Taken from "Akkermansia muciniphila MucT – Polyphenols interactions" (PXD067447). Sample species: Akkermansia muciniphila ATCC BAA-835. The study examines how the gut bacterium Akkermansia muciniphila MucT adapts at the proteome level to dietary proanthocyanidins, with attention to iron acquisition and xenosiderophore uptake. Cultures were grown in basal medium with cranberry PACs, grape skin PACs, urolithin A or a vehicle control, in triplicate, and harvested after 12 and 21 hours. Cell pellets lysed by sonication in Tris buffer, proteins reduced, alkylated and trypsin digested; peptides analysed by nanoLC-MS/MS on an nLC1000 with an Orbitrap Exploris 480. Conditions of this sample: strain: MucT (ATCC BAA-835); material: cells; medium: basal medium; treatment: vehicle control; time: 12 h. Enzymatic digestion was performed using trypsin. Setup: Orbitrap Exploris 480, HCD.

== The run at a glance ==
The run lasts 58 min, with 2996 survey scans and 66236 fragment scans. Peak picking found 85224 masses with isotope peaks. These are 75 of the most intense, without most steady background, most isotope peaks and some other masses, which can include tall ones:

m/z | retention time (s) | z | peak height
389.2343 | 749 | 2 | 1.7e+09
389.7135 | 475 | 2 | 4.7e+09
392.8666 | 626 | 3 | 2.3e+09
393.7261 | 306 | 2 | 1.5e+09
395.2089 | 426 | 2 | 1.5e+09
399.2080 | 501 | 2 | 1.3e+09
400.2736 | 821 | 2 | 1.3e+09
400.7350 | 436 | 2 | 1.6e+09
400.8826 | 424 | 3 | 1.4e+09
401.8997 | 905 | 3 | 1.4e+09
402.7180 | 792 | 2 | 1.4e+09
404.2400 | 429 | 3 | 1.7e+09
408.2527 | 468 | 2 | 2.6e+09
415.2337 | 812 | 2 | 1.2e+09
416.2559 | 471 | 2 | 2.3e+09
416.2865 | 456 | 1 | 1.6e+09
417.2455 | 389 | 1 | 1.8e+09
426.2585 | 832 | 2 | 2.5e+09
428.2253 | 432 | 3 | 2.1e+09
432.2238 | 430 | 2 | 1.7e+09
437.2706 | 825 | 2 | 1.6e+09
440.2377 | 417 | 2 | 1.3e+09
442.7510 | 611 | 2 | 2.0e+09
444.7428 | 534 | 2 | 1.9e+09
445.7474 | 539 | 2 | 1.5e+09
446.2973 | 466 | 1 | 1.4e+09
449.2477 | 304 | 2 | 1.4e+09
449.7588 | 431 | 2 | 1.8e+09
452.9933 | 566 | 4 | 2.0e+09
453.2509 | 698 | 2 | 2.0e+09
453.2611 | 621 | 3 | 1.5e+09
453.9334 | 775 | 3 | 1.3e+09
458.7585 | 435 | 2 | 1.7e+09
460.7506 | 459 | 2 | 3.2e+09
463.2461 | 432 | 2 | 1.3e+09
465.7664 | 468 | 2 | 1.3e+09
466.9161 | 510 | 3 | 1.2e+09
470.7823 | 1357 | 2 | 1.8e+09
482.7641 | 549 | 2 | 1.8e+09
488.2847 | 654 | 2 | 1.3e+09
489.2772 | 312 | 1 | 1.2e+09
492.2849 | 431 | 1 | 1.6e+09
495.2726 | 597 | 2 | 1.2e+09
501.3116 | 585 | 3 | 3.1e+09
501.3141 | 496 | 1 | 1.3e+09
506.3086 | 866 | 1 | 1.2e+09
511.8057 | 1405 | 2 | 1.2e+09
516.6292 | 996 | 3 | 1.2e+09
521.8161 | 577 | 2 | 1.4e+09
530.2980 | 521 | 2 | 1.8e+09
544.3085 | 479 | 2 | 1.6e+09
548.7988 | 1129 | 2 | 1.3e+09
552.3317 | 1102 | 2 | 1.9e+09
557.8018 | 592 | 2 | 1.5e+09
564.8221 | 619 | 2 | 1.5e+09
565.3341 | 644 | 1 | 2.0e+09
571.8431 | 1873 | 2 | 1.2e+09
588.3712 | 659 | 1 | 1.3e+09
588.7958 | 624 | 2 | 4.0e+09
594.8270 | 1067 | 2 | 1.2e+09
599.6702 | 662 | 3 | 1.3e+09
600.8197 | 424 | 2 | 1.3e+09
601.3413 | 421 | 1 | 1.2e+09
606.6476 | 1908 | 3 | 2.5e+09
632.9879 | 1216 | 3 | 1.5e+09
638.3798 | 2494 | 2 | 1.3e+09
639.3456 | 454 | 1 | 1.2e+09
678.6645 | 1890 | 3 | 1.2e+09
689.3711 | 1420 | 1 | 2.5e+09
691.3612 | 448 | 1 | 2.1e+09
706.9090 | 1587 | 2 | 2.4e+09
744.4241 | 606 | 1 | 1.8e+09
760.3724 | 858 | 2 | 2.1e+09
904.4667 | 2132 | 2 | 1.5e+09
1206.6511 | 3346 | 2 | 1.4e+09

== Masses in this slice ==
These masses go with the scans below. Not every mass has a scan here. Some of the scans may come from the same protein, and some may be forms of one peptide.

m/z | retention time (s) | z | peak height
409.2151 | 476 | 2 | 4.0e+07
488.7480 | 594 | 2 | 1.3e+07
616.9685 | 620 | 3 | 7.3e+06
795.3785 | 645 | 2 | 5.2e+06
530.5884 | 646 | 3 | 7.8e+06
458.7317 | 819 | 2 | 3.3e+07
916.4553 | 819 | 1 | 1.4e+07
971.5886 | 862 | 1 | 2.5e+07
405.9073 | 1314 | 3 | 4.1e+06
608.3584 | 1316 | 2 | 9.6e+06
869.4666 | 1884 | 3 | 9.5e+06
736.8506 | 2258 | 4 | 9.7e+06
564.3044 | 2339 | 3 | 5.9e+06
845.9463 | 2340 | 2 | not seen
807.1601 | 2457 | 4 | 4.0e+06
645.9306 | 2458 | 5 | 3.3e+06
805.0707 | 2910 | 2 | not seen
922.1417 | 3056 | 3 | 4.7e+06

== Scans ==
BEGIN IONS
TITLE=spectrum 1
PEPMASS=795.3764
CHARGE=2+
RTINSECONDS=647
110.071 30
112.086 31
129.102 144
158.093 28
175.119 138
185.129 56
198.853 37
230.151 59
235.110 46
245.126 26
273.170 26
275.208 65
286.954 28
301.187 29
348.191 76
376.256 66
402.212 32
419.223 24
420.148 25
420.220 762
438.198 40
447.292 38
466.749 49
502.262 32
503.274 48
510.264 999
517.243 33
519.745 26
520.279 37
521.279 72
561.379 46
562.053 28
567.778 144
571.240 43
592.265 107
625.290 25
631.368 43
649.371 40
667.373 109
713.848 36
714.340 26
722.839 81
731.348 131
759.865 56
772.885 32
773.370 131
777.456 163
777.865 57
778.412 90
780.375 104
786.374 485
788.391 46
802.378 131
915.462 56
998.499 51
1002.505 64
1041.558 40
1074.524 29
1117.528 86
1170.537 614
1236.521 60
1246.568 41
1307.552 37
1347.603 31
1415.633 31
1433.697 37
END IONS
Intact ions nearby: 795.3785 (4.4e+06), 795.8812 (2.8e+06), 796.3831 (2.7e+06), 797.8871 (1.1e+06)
Fragment matches: imm R-NH3 112.086, y1-NH3 158.093, y1 175.119, internal-IA 185.129, y2-NH3 245.126, y4-H2O 402.212, y4 420.220, b5-H2O 438.198, y9++ 466.749, y10++ 510.264, y5-H2O 517.243, b11-NH3++ 519.745, y11++ 567.778, b6 571.240, y6 592.265, y14-NH3++ 722.839, y14++ 731.348, y15++ 759.865, parent-H2O++ 786.374, y8-NH3 802.378, y9-NH3 915.462, b10 998.499, y10-NH3 1002.505, y11-NH3 1117.528, b12 1170.537, y12-NH3 1246.568, y13-NH3 1347.603, b15 1415.633
Ranking:
  AGPTEDSIARGDASSR: 90%
From: Peptidase C39-like domain-containing protein (Amuc_0690, B2UPZ2)

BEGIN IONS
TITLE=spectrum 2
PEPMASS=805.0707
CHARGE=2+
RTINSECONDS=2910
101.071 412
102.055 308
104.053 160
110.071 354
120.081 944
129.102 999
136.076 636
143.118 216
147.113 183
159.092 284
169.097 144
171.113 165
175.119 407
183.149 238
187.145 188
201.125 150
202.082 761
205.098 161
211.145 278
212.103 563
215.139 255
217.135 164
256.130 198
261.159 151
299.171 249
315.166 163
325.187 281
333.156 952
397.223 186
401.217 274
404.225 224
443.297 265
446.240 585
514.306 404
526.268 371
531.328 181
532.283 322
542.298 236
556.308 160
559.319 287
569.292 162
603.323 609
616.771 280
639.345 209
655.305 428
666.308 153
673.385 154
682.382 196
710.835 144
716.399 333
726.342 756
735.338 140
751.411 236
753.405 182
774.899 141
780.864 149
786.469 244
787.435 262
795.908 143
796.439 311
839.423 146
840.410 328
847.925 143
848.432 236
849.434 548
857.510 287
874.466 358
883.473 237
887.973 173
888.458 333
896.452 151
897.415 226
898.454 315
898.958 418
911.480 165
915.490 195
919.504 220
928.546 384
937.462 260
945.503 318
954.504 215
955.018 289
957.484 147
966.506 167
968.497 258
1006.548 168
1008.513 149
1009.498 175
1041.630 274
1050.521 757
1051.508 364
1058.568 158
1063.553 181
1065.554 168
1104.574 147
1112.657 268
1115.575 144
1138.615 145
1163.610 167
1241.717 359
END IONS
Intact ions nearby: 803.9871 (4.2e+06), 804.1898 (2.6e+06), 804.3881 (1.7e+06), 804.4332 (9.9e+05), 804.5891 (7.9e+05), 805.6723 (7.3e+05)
Fragment matches: none
Ranking: no peptide assigned

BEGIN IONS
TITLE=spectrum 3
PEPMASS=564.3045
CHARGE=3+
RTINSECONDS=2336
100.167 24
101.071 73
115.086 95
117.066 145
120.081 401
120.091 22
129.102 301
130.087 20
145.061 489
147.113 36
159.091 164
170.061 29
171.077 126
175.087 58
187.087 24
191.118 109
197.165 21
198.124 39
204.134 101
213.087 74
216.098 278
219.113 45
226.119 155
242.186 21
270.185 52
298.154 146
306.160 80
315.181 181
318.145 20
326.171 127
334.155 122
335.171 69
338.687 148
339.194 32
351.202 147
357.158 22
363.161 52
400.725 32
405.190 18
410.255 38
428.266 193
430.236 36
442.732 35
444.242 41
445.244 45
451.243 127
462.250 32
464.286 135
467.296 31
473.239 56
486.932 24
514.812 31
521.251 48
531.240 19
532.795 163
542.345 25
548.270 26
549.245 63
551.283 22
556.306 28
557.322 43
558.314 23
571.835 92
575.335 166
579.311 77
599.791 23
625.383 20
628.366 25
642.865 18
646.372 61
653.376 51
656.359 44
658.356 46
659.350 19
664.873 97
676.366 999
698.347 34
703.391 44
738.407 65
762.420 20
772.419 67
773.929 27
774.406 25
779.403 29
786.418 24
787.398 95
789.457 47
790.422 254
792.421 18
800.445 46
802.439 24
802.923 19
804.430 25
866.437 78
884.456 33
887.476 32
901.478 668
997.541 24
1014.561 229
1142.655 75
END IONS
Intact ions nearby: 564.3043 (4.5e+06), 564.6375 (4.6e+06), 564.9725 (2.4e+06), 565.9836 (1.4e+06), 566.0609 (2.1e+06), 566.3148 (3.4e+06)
Fragment matches: imm Q 101.071, a2 117.066, imm F 120.081, y1-H2O 129.102, y1-NH3 130.087, b2 145.061, y1 147.113, imm W 159.091, internal-AF-CO 191.118, internal-PQ-CO 198.124, y2 204.134, internal-PD 213.087, b3 216.098, internal-AF 219.113, internal-PQ 226.119, internal-KL 242.186, internal-FW-CO 306.160, internal-WK 315.181, internal-PDL 326.171, internal-FW 334.155, y6++ 338.687, y3 351.202, internal-AFW 405.190, internal-WKL 428.266, y8-NH3++ 442.732, b8++ 444.242, y8++ 451.243, internal-FWK 462.250, y4 464.286, internal-KLPQ 467.296, internal-PDLF 473.239, a5 521.251, b5-H2O 531.240, b5 549.245, internal-PQPDL 551.283, y10++ 571.835, internal-FWKL 575.335, y5 579.311, y11-NH3++ 656.359, y6-H2O 658.356, y11++ 664.873, y6 676.366, internal-PQPDLF 698.347, y12++ 738.407, b7-H2O 772.419, y13++ 773.929, y7-H2O 786.418, y7-NH3 787.398, b7 790.422, y14++ 802.439, y7 804.430, y8-NH3 884.456, b8 887.476, y8 901.478, y9 1014.561, y10 1142.655
Ranking:
  SGAFWKLPQPDLFGK: 99%
From: Peptidase C39-like domain-containing protein (Amuc_0690, B2UPZ2)

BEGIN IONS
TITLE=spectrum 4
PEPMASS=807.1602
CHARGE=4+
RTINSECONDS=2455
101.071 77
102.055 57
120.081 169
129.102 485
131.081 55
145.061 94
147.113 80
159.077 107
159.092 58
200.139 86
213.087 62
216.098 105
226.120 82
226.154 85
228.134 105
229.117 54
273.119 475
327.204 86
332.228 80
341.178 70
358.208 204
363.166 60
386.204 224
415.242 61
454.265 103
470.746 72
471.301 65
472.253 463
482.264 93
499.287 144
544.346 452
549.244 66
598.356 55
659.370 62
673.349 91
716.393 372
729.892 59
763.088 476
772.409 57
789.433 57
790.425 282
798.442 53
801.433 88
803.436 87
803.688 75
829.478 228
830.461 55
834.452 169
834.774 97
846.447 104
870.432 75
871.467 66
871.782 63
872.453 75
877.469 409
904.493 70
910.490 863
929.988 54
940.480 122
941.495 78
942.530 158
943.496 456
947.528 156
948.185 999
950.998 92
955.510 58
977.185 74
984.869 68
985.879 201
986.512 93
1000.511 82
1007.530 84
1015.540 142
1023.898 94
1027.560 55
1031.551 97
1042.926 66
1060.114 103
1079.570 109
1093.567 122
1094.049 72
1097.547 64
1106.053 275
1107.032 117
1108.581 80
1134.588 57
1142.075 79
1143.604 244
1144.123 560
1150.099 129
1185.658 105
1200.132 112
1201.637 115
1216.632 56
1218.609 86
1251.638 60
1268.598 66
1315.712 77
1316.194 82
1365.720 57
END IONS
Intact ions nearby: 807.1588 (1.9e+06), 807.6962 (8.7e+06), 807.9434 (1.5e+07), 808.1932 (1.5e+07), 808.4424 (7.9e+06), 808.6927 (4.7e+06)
Relative to scan 3, this peptide measures about 1534.72 Da heavier. The peaks in common include scan 3's b2, b3, b5, b7 and y1. Shifted by that mass, divided by the ion's charge: scan 3's y6++ to 1106.053 (y20++ here), y8++ to 1218.609 (y22++ here).
Fragment matches: imm Q 101.071, imm E 102.055, imm F 120.081, y1-H2O 129.102, b2 145.061, y1 147.113, imm W 159.092, b3 216.098, y3 332.228, b4 363.166, y9++ 472.253, b5 549.244, b7-H2O 772.409, y7 789.433, b7 790.425, y8 846.447, y9 943.496, b9 1015.540, y20-NH3++ 1097.547, y20++ 1106.053, b20++ 1142.075, y22++ 1218.609
Ranking:
  SGAFWKLPQPDLFGKYFNGEPGGWVDKGK: 90%
From: Peptidase C39-like domain-containing protein (Amuc_0690, B2UPZ2)
Another precursor seems to contribute: TGNILVEVDPKYFRPAEVEQLLGDPTKAK/4 at m/z 807.69, with b2 159.077, b3 273.119, b4 386.204, b5 499.287, y5 544.346, b6 598.356, y6 659.370, y7 716.393, y8 829.478, b9 941.495

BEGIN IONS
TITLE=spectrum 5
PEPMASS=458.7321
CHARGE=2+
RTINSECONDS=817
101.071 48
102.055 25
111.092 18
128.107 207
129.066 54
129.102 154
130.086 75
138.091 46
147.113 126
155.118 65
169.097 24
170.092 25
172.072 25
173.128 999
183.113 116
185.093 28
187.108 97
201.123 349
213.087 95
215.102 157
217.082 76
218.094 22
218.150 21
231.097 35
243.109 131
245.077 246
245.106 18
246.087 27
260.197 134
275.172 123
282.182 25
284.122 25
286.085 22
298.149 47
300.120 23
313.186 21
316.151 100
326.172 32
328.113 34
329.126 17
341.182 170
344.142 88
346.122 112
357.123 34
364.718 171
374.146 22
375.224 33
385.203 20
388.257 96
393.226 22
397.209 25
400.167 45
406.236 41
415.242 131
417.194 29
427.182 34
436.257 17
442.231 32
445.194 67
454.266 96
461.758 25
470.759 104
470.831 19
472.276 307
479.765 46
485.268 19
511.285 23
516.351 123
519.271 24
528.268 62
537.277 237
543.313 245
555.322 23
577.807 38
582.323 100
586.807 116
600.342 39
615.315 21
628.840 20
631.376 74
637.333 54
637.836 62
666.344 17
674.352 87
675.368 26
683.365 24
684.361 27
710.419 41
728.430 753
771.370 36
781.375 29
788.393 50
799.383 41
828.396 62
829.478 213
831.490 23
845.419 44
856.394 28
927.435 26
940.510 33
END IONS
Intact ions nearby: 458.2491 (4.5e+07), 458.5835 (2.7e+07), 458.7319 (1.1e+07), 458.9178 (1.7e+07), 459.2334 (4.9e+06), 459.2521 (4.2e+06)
Fragment matches: a2 101.071, b2 129.066, y1-H2O 129.102, y1-NH3 130.086, y1 147.113, b3 243.109, y2 260.197, b4-NH3 357.123, b4 374.146, y3 375.224, y4-H2O 454.266, y4 472.276, y5 543.313, y6 674.352, y7-NH3 771.370, y7 788.393, y8-NH3 828.396, y8 845.419
Ranking:
  AGNMAPDLK: 99%
From: Peptidase C39-like domain-containing protein (Amuc_0690, B2UPZ2)

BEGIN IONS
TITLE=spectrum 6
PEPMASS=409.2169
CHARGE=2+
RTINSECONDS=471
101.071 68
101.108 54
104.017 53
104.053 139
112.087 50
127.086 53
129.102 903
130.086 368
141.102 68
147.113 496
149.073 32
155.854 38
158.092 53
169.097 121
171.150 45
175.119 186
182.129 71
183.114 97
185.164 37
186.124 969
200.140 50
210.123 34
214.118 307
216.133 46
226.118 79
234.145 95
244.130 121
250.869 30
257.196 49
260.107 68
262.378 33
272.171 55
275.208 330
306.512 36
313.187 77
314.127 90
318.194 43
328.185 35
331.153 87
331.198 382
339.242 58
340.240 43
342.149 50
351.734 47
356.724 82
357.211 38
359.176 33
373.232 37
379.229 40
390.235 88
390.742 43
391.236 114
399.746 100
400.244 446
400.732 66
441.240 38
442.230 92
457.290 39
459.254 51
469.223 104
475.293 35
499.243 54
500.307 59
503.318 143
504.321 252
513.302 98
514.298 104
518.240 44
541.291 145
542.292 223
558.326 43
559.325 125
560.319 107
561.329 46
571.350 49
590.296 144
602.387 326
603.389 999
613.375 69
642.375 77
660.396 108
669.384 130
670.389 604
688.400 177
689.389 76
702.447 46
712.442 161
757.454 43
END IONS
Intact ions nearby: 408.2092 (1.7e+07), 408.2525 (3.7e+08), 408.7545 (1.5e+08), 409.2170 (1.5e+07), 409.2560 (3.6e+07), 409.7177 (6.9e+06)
Fragment matches: a1 101.071, imm K 101.108, imm M 104.053, y1-H2O 129.102, y1-NH3 130.086, y1 147.113, a2 200.140, b2-H2O 210.123, y2-H2O 216.133, y2 234.145, y3-H2O 313.187, y3 331.198, b3-NH3 342.149, b3 359.176, y4-H2O 441.240, y4-NH3 442.230, y4 459.254, b4-H2O 469.223, y5 590.296
Ranking:
  QVMQPSK: 95%
From: Peptidase C39-like domain-containing protein (Amuc_0690, B2UPZ2)

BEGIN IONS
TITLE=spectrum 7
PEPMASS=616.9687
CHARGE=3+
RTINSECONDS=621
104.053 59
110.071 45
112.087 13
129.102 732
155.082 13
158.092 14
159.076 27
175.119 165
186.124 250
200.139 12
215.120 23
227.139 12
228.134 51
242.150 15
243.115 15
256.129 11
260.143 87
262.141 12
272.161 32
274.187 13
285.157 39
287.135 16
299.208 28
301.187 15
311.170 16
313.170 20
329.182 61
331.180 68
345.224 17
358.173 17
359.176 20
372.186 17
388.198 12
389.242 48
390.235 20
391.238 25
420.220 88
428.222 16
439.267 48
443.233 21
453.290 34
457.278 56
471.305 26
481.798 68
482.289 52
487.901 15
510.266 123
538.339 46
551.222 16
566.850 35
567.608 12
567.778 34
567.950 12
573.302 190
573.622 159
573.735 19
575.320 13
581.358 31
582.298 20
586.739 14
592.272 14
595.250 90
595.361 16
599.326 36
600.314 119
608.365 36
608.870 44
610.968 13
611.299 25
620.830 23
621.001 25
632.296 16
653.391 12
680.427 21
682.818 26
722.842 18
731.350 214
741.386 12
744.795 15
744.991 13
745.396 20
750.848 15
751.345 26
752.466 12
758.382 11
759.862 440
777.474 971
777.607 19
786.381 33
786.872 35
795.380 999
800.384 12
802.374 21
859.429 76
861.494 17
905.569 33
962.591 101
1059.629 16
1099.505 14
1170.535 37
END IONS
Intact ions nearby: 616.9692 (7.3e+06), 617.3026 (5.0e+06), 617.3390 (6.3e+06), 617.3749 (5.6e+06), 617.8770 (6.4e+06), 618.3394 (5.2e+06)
Relative to scan 1, the neutral mass is about 259.15 Da heavier. Shared peaks include scan 1's y1, y4, y6, y10++, y11++, y14++ and y15++.
Fragment matches: imm M 104.053, imm R-NH3 112.087, y1-NH3 158.092, y1 175.119, b2-NH3 243.115, internal-GPT 256.129, b2 260.143, b3-H2O 313.170, b3 331.180, b7++ 358.173, b4 388.198, y4 420.220, y10++ 510.266, y11++ 567.778, y6 592.272, parent-H2O+++ 610.968, parent-H2O+++ isotope 611.299, y12++ 632.296, y13++ 682.818, y14-NH3++ 722.842, y14++ 731.350, y15-NH3++ 751.345, y15++ 759.862, y16-H2O++ 786.381, y16-NH3++ 786.872, y16++ 795.380, y8-NH3 802.374, y17++ 859.429
Ranking:
  MKAGPTEDSIARGDASSR: 99%
From: Peptidase C39-like domain-containing protein (Amuc_0690, B2UPZ2)
Another precursor seems to contribute: TGLGKPVVHAVR/2 at m/z 617.37, with b2 159.076, b3 272.161, y2 274.187, b4 329.182, y3 345.224, b5 457.278, b8 752.466, y7 777.474, y8 905.569, y9 962.591, b11 1059.629

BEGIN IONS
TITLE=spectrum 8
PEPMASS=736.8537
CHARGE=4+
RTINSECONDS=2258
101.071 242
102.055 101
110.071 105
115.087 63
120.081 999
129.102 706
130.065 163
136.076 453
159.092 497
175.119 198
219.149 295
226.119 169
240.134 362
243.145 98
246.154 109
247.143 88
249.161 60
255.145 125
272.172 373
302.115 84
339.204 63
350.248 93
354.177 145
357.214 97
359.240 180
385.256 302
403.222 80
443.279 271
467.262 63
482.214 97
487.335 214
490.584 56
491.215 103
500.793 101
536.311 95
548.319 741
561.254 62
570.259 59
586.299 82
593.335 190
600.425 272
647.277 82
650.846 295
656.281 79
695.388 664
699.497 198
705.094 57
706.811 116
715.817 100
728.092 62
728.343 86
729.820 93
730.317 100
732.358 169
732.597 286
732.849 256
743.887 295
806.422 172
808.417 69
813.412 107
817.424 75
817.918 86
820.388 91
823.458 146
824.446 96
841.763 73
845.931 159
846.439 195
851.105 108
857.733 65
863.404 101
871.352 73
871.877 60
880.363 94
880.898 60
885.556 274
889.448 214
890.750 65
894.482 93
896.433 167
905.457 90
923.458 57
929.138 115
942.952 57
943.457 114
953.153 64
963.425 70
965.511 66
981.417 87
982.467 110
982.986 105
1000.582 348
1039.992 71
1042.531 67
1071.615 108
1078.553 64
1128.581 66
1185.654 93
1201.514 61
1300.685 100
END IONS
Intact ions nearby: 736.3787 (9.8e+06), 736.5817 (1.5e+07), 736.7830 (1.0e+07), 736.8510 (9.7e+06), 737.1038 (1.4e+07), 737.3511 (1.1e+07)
Fragment matches: a1 102.055, imm H 110.071, imm F 120.081, imm W 159.092, y1 175.119, b2-H2O 240.134, y2 246.154, internal-DW 302.115, b3-H2O 339.204, y6++ 350.248, b3 357.214, y3 359.240, y8++ 443.279, b8-H2O++ 482.214, y4 487.335, b8++ 491.215, y9++ 500.793, y10++ 536.311, y11++ 593.335, y5 600.425, b11-H2O++ 647.277, y12++ 650.846, b11++ 656.281, y6 699.497, b12++ 729.820, b12++ isotope 730.317, parent-H2O++++ 732.358, parent-NH3++++ 732.597, parent-NH3++++ isotope 732.849, y13++ 743.887, y14-H2O++ 808.417, y14++ 817.424, y14++ isotope 817.918, y21+++ 820.388, y15++ 845.931, y15++ isotope 846.439, y22+++ 863.404, b14-H2O++ 871.352, b14++ 880.363, y8 885.556, y16++ 889.448, y23+++ 896.433, b8-H2O 963.425, b8 981.417, y17++ 982.467, y9 1000.582, y18++ 1039.992, y10 1071.615, y11 1185.654, y12 1300.685
Ranking:
  EKVENEHDWSGFWDNADGEVLKLAR: 99%
From: Peptidase C39-like domain-containing protein (Amuc_0690, B2UPZ2)
Another precursor seems to contribute: FVNKGWNESELNRFYKAPQQLYAAQFYIPR/5 at m/z 736.38, with b2 247.143, y2 272.172, y3 385.256, y4 548.319, y5 695.388, y7 894.482, y9 1128.581

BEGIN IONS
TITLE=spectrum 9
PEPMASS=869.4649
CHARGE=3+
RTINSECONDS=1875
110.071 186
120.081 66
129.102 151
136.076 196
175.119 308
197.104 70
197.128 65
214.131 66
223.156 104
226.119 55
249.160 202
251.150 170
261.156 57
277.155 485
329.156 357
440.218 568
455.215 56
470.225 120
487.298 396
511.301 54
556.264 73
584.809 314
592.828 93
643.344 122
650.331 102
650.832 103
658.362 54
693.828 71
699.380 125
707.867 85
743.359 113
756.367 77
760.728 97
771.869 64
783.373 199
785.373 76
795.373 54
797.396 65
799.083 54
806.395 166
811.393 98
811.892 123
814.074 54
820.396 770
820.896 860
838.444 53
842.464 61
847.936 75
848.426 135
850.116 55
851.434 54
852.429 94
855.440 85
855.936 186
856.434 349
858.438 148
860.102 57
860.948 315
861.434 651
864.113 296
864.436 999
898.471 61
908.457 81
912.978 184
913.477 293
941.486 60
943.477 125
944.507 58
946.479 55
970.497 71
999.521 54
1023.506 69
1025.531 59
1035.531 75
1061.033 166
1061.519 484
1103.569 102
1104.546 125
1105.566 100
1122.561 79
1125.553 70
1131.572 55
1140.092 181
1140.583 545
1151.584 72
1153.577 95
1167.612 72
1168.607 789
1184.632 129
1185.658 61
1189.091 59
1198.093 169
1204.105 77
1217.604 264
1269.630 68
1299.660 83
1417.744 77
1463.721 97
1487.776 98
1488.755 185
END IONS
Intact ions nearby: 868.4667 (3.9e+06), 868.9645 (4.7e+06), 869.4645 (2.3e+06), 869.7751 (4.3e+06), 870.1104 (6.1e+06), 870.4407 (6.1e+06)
Fragment matches: none
Ranking: no confident match

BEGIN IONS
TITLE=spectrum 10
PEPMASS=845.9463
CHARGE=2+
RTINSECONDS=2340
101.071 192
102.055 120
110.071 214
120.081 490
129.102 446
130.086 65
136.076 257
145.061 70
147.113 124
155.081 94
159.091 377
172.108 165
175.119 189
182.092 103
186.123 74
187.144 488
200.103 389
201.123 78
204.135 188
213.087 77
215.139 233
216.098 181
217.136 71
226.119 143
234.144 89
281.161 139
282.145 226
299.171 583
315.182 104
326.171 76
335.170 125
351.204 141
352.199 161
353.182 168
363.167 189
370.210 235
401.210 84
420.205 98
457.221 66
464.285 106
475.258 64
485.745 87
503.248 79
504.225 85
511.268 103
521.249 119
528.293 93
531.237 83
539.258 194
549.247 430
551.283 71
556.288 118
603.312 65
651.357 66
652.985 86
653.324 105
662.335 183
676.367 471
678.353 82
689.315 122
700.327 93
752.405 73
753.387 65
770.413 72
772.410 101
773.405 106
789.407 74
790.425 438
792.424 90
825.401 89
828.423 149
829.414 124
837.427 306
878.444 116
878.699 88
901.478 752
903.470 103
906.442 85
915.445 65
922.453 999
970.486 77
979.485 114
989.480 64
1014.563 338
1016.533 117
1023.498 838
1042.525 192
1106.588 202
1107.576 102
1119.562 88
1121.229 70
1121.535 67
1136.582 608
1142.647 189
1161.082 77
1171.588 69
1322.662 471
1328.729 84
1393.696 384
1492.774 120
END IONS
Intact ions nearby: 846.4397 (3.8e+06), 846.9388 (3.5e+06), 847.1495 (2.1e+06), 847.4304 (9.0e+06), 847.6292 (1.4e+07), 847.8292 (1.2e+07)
The same neutral mass as scan 3, in a different charge state and at about the same time. Shared peaks include scan 3's y1, y2, y3, y4, y6, y8, y9 and y10.
Fragment matches: imm Q 101.071, imm F 120.081, y1-H2O 129.102, y1-NH3 130.086, b2 145.061, y1 147.113, imm W 159.091, y2-H2O 186.123, y2 204.135, b3 216.098, internal-PDL 326.171, a4 335.170, y3 351.204, b4 363.167, y4 464.285, a5 521.249, b5-H2O 531.237, b5 549.247, internal-PQPDL 551.283, b12-NH3++ 662.335, y6 676.367, b7-H2O 772.410, b7-NH3 773.405, b7 790.425, y8 901.478, y9 1014.563, y10 1142.647, y11 1328.729
Ranking:
  SGAFWKLPQPDLFGK: 90%
From: Peptidase C39-like domain-containing protein (Amuc_0690, B2UPZ2)

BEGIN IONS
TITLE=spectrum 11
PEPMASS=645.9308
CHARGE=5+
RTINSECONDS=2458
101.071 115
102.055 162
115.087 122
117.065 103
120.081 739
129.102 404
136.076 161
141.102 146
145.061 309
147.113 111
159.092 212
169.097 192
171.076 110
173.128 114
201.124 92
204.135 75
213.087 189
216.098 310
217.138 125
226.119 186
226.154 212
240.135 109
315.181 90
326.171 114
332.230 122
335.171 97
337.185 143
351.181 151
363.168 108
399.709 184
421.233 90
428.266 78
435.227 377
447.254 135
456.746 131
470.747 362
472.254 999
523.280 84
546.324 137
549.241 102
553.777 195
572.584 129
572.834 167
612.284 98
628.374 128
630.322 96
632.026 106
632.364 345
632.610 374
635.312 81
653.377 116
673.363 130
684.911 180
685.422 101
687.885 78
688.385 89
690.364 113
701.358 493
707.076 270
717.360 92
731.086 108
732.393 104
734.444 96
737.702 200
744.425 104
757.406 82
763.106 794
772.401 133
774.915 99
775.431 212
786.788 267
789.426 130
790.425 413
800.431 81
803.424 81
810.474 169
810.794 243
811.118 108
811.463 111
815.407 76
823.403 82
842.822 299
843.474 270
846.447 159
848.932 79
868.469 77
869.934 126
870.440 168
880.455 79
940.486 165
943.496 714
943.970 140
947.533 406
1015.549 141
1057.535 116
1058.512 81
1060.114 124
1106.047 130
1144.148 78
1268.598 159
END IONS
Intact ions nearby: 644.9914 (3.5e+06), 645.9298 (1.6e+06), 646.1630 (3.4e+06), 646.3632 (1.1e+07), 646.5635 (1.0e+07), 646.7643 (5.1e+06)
The same neutral mass as scan 4, in a different charge state and at about the same time. Shared peaks include that scan's b9, y1, y3, y7, y8, y9, y9++ and y20++.
Fragment matches: imm Q 101.071, imm E 102.055, a2 117.065, imm F 120.081, y1-H2O 129.102, imm Y 136.076, b2 145.061, y1 147.113, imm W 159.092, y2 204.135, b3 216.098, internal-PDL 326.171, y3 332.230, a4 335.171, b4 363.168, internal-WKL 428.266, y4 447.254, y9++ 472.254, y5 546.324, b5 549.241, y20+++ 737.702, y7 789.426, b7 790.425, y8 846.447, y16++ 869.934, b8-NH3 870.440, y9 943.496, b9 1015.549, y19++ 1057.535, y20++ 1106.047
Ranking:
  SGAFWKLPQPDLFGKYFNGEPGGWVDKGK: 99%
From: Peptidase C39-like domain-containing protein (Amuc_0690, B2UPZ2)

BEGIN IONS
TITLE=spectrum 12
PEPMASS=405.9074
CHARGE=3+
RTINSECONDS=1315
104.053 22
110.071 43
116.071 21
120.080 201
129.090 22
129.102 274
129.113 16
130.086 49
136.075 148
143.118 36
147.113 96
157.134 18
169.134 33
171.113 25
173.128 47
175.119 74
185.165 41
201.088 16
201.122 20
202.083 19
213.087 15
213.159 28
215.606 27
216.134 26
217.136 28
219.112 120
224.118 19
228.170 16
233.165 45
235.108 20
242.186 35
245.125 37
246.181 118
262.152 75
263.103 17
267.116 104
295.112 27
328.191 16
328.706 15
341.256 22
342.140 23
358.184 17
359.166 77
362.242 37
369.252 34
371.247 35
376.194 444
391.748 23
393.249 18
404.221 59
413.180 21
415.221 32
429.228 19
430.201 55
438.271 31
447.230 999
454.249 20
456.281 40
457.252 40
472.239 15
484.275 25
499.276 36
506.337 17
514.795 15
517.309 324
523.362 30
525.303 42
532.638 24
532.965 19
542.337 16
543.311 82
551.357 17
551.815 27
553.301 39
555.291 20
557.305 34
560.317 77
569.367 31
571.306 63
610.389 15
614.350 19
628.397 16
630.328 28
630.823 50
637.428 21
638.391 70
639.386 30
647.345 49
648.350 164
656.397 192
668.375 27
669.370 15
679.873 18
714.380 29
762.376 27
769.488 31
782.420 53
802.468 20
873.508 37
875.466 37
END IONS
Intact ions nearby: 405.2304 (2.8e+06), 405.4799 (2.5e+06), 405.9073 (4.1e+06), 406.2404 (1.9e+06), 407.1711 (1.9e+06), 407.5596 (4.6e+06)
Fragment matches: imm R 129.113, internal-SL-CO 173.128, y1 175.119, internal-VL-CO 185.165, internal-SL 201.122, internal-NS 202.083, internal-VL 213.159, y4-NH3++ 215.606, y4++ 224.118, internal-KV 228.170, b2 242.186, y2-NH3 245.125, y2 262.152, b6++ 328.706, b3 341.256, y3-H2O 358.184, y3-NH3 359.166, y3 376.194, internal-VLDS 415.221, y4-NH3 430.201, y4 447.230, internal-KVLD 456.281, b5-H2O 551.357, y10++ 551.815, y5 560.317, b5 569.367, y6-NH3 630.328, b6-H2O 638.391, y6 647.345, b6 656.397, y7 762.376, b7 769.488, y8 875.466
Ranking:
  IKVLDSLANSR: 99%
From: Peptidase C39-like domain-containing protein (Amuc_0690, B2UPZ2)

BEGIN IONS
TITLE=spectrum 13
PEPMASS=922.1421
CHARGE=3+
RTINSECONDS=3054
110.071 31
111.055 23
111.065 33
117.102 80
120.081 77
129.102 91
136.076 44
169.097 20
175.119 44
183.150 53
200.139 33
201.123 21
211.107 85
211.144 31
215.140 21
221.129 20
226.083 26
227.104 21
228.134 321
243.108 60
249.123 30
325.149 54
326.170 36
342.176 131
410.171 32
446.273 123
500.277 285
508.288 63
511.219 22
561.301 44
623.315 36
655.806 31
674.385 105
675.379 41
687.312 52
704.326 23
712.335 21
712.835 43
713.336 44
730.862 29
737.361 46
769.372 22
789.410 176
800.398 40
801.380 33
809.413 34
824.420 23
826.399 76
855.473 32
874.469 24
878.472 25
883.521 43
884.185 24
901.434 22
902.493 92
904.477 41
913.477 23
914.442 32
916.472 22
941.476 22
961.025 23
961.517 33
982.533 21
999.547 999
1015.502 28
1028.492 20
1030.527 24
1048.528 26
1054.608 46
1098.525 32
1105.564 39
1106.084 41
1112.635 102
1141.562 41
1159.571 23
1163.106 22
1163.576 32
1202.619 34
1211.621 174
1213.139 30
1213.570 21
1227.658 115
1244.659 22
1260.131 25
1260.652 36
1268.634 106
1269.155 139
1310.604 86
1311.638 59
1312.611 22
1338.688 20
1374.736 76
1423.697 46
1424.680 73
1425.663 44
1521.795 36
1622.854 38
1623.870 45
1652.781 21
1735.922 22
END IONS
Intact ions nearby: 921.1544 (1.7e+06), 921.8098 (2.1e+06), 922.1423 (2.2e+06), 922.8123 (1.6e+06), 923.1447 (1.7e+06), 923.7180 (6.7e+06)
Fragment matches: none
Ranking: unidentified
Part of the spectrum fits: VQNPDGTMGKITFFDIPLDLDSIAR/3 at m/z 921.81, with y1 175.119, b2 228.134, b3 342.176, y4 446.273, y5 561.301, y6 674.385, y7 789.410, y8 902.493, y9 999.547, y10 1112.635, b11 1141.562, y11 1227.658, y13 1521.795, y15 1735.922

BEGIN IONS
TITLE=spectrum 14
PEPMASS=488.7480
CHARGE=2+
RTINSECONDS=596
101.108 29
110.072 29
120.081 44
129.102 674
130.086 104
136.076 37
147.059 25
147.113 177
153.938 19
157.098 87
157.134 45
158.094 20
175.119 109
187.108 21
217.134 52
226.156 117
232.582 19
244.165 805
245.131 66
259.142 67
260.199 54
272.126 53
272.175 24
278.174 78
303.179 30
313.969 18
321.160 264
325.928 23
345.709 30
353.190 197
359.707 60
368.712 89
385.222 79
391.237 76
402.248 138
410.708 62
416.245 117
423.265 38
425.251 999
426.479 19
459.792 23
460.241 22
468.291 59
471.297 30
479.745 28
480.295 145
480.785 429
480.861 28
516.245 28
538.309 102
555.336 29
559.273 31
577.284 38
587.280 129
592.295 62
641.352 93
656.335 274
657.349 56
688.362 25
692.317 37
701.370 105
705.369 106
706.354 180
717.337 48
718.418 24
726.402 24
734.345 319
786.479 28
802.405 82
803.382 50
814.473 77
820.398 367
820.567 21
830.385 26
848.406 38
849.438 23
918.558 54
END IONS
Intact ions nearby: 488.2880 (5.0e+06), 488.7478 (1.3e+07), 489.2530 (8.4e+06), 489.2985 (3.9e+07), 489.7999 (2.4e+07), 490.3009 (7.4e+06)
Fragment matches: imm K 101.108, a2 129.102, y1-NH3 130.086, y1 147.113, b2 157.098, b3 272.126, y2 321.160, y5++ 353.190, internal-DIR 385.222, y6++ 410.708, y7++ 460.241, parent-H2O++ 479.745, y4 592.295, b6 656.335, y5 705.369, y6-NH3 803.382, y6 820.398, b7 830.385
Ranking:
  GVDIRDC[Propionamide]K: 90%
From: DOMON-like domain-containing protein (Amuc_1467, B2UL16)

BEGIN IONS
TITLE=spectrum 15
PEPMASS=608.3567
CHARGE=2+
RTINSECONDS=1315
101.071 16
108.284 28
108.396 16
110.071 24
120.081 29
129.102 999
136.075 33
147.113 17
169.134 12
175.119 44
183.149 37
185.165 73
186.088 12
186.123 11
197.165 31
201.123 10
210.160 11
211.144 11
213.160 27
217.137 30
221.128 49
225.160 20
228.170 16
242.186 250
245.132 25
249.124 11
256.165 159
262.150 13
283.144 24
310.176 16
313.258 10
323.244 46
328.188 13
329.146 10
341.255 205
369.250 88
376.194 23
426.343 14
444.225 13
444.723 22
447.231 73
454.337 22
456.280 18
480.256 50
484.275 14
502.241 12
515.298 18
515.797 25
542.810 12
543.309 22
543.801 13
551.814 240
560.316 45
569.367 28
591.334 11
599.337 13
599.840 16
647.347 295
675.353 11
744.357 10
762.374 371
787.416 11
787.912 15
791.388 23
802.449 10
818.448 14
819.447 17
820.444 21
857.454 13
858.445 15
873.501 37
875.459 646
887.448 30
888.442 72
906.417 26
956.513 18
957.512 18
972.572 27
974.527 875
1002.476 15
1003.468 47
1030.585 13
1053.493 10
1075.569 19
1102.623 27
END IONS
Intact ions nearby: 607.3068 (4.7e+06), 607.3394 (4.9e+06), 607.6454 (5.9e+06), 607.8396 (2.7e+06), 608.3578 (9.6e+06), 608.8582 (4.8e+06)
The same neutral mass as scan 12, in a different charge state and at about the same time. Shared peaks include scan 12's y2, y3, y4, y5, y6, y7, y8 and y10++.
Fragment matches: y1 175.119, internal-VL-CO 185.165, internal-AN 186.088, internal-SL 201.123, internal-VL 213.160, b2-NH3 225.160, internal-KV 228.170, b2 242.186, y2 262.150, a3 313.258, b3-H2O 323.244, internal-VLD 328.188, b3 341.255, y3 376.194, a4 426.343, y4 447.231, b4 454.337, internal-KVLD 456.280, y10-H2O++ 542.810, y10++ 551.814, y5 560.316, b5 569.367, parent-NH3++ 599.840, y6 647.347, y7-H2O 744.357, y7 762.374, y8-H2O 857.454, y8 875.459, y9-H2O 956.513, y9-H2O isotope 957.512, y9 974.527, y10 1102.623
Ranking:
  IKVLDSLANSR: 99%
From: Peptidase C39-like domain-containing protein (Amuc_0690, B2UPZ2)

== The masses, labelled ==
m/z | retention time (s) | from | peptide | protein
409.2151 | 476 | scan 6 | QVMQPSK | Peptidase C39-like domain-containing protein (B2UPZ2)
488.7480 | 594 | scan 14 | GVDIRDC[Propionamide]K | DOMON-like domain-containing protein (B2UL16)
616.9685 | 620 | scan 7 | MKAGPTEDSIARGDASSR | Peptidase C39-like domain-containing protein (B2UPZ2)
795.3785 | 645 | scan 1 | AGPTEDSIARGDASSR | Peptidase C39-like domain-containing protein (B2UPZ2)
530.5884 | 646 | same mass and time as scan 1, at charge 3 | AGPTEDSIARGDASSR | Peptidase C39-like domain-containing protein (B2UPZ2)
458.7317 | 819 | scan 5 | AGNMAPDLK | Peptidase C39-like domain-containing protein (B2UPZ2)
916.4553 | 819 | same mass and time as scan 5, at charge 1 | AGNMAPDLK | Peptidase C39-like domain-containing protein (B2UPZ2)
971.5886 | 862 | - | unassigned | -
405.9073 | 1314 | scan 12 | IKVLDSLANSR | Peptidase C39-like domain-containing protein (B2UPZ2)
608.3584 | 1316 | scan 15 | IKVLDSLANSR | Peptidase C39-like domain-containing protein (B2UPZ2)
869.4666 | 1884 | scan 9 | unassigned | -
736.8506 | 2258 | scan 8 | EKVENEHDWSGFWDNADGEVLKLAR | Peptidase C39-like domain-containing protein (B2UPZ2)
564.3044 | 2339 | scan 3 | SGAFWKLPQPDLFGK | Peptidase C39-like domain-containing protein (B2UPZ2)
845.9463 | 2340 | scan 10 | SGAFWKLPQPDLFGK | Peptidase C39-like domain-containing protein (B2UPZ2)
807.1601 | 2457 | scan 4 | SGAFWKLPQPDLFGKYFNGEPGGWVDKGK | Peptidase C39-like domain-containing protein (B2UPZ2)
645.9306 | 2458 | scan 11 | SGAFWKLPQPDLFGKYFNGEPGGWVDKGK | Peptidase C39-like domain-containing protein (B2UPZ2)
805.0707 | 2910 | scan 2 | unassigned | -
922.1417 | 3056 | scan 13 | unassigned | -

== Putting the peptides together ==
- Scans 1, 3, 4, 5, 6, 7, 8, 10, 11, 12 and 15: 8 peptides of Peptidase C39-like domain-containing protein (Amuc_0690, B2UPZ2). These scans cover residues 23-60, 175-192, 279-289, 308-332 and 420-426 of its 426 residues.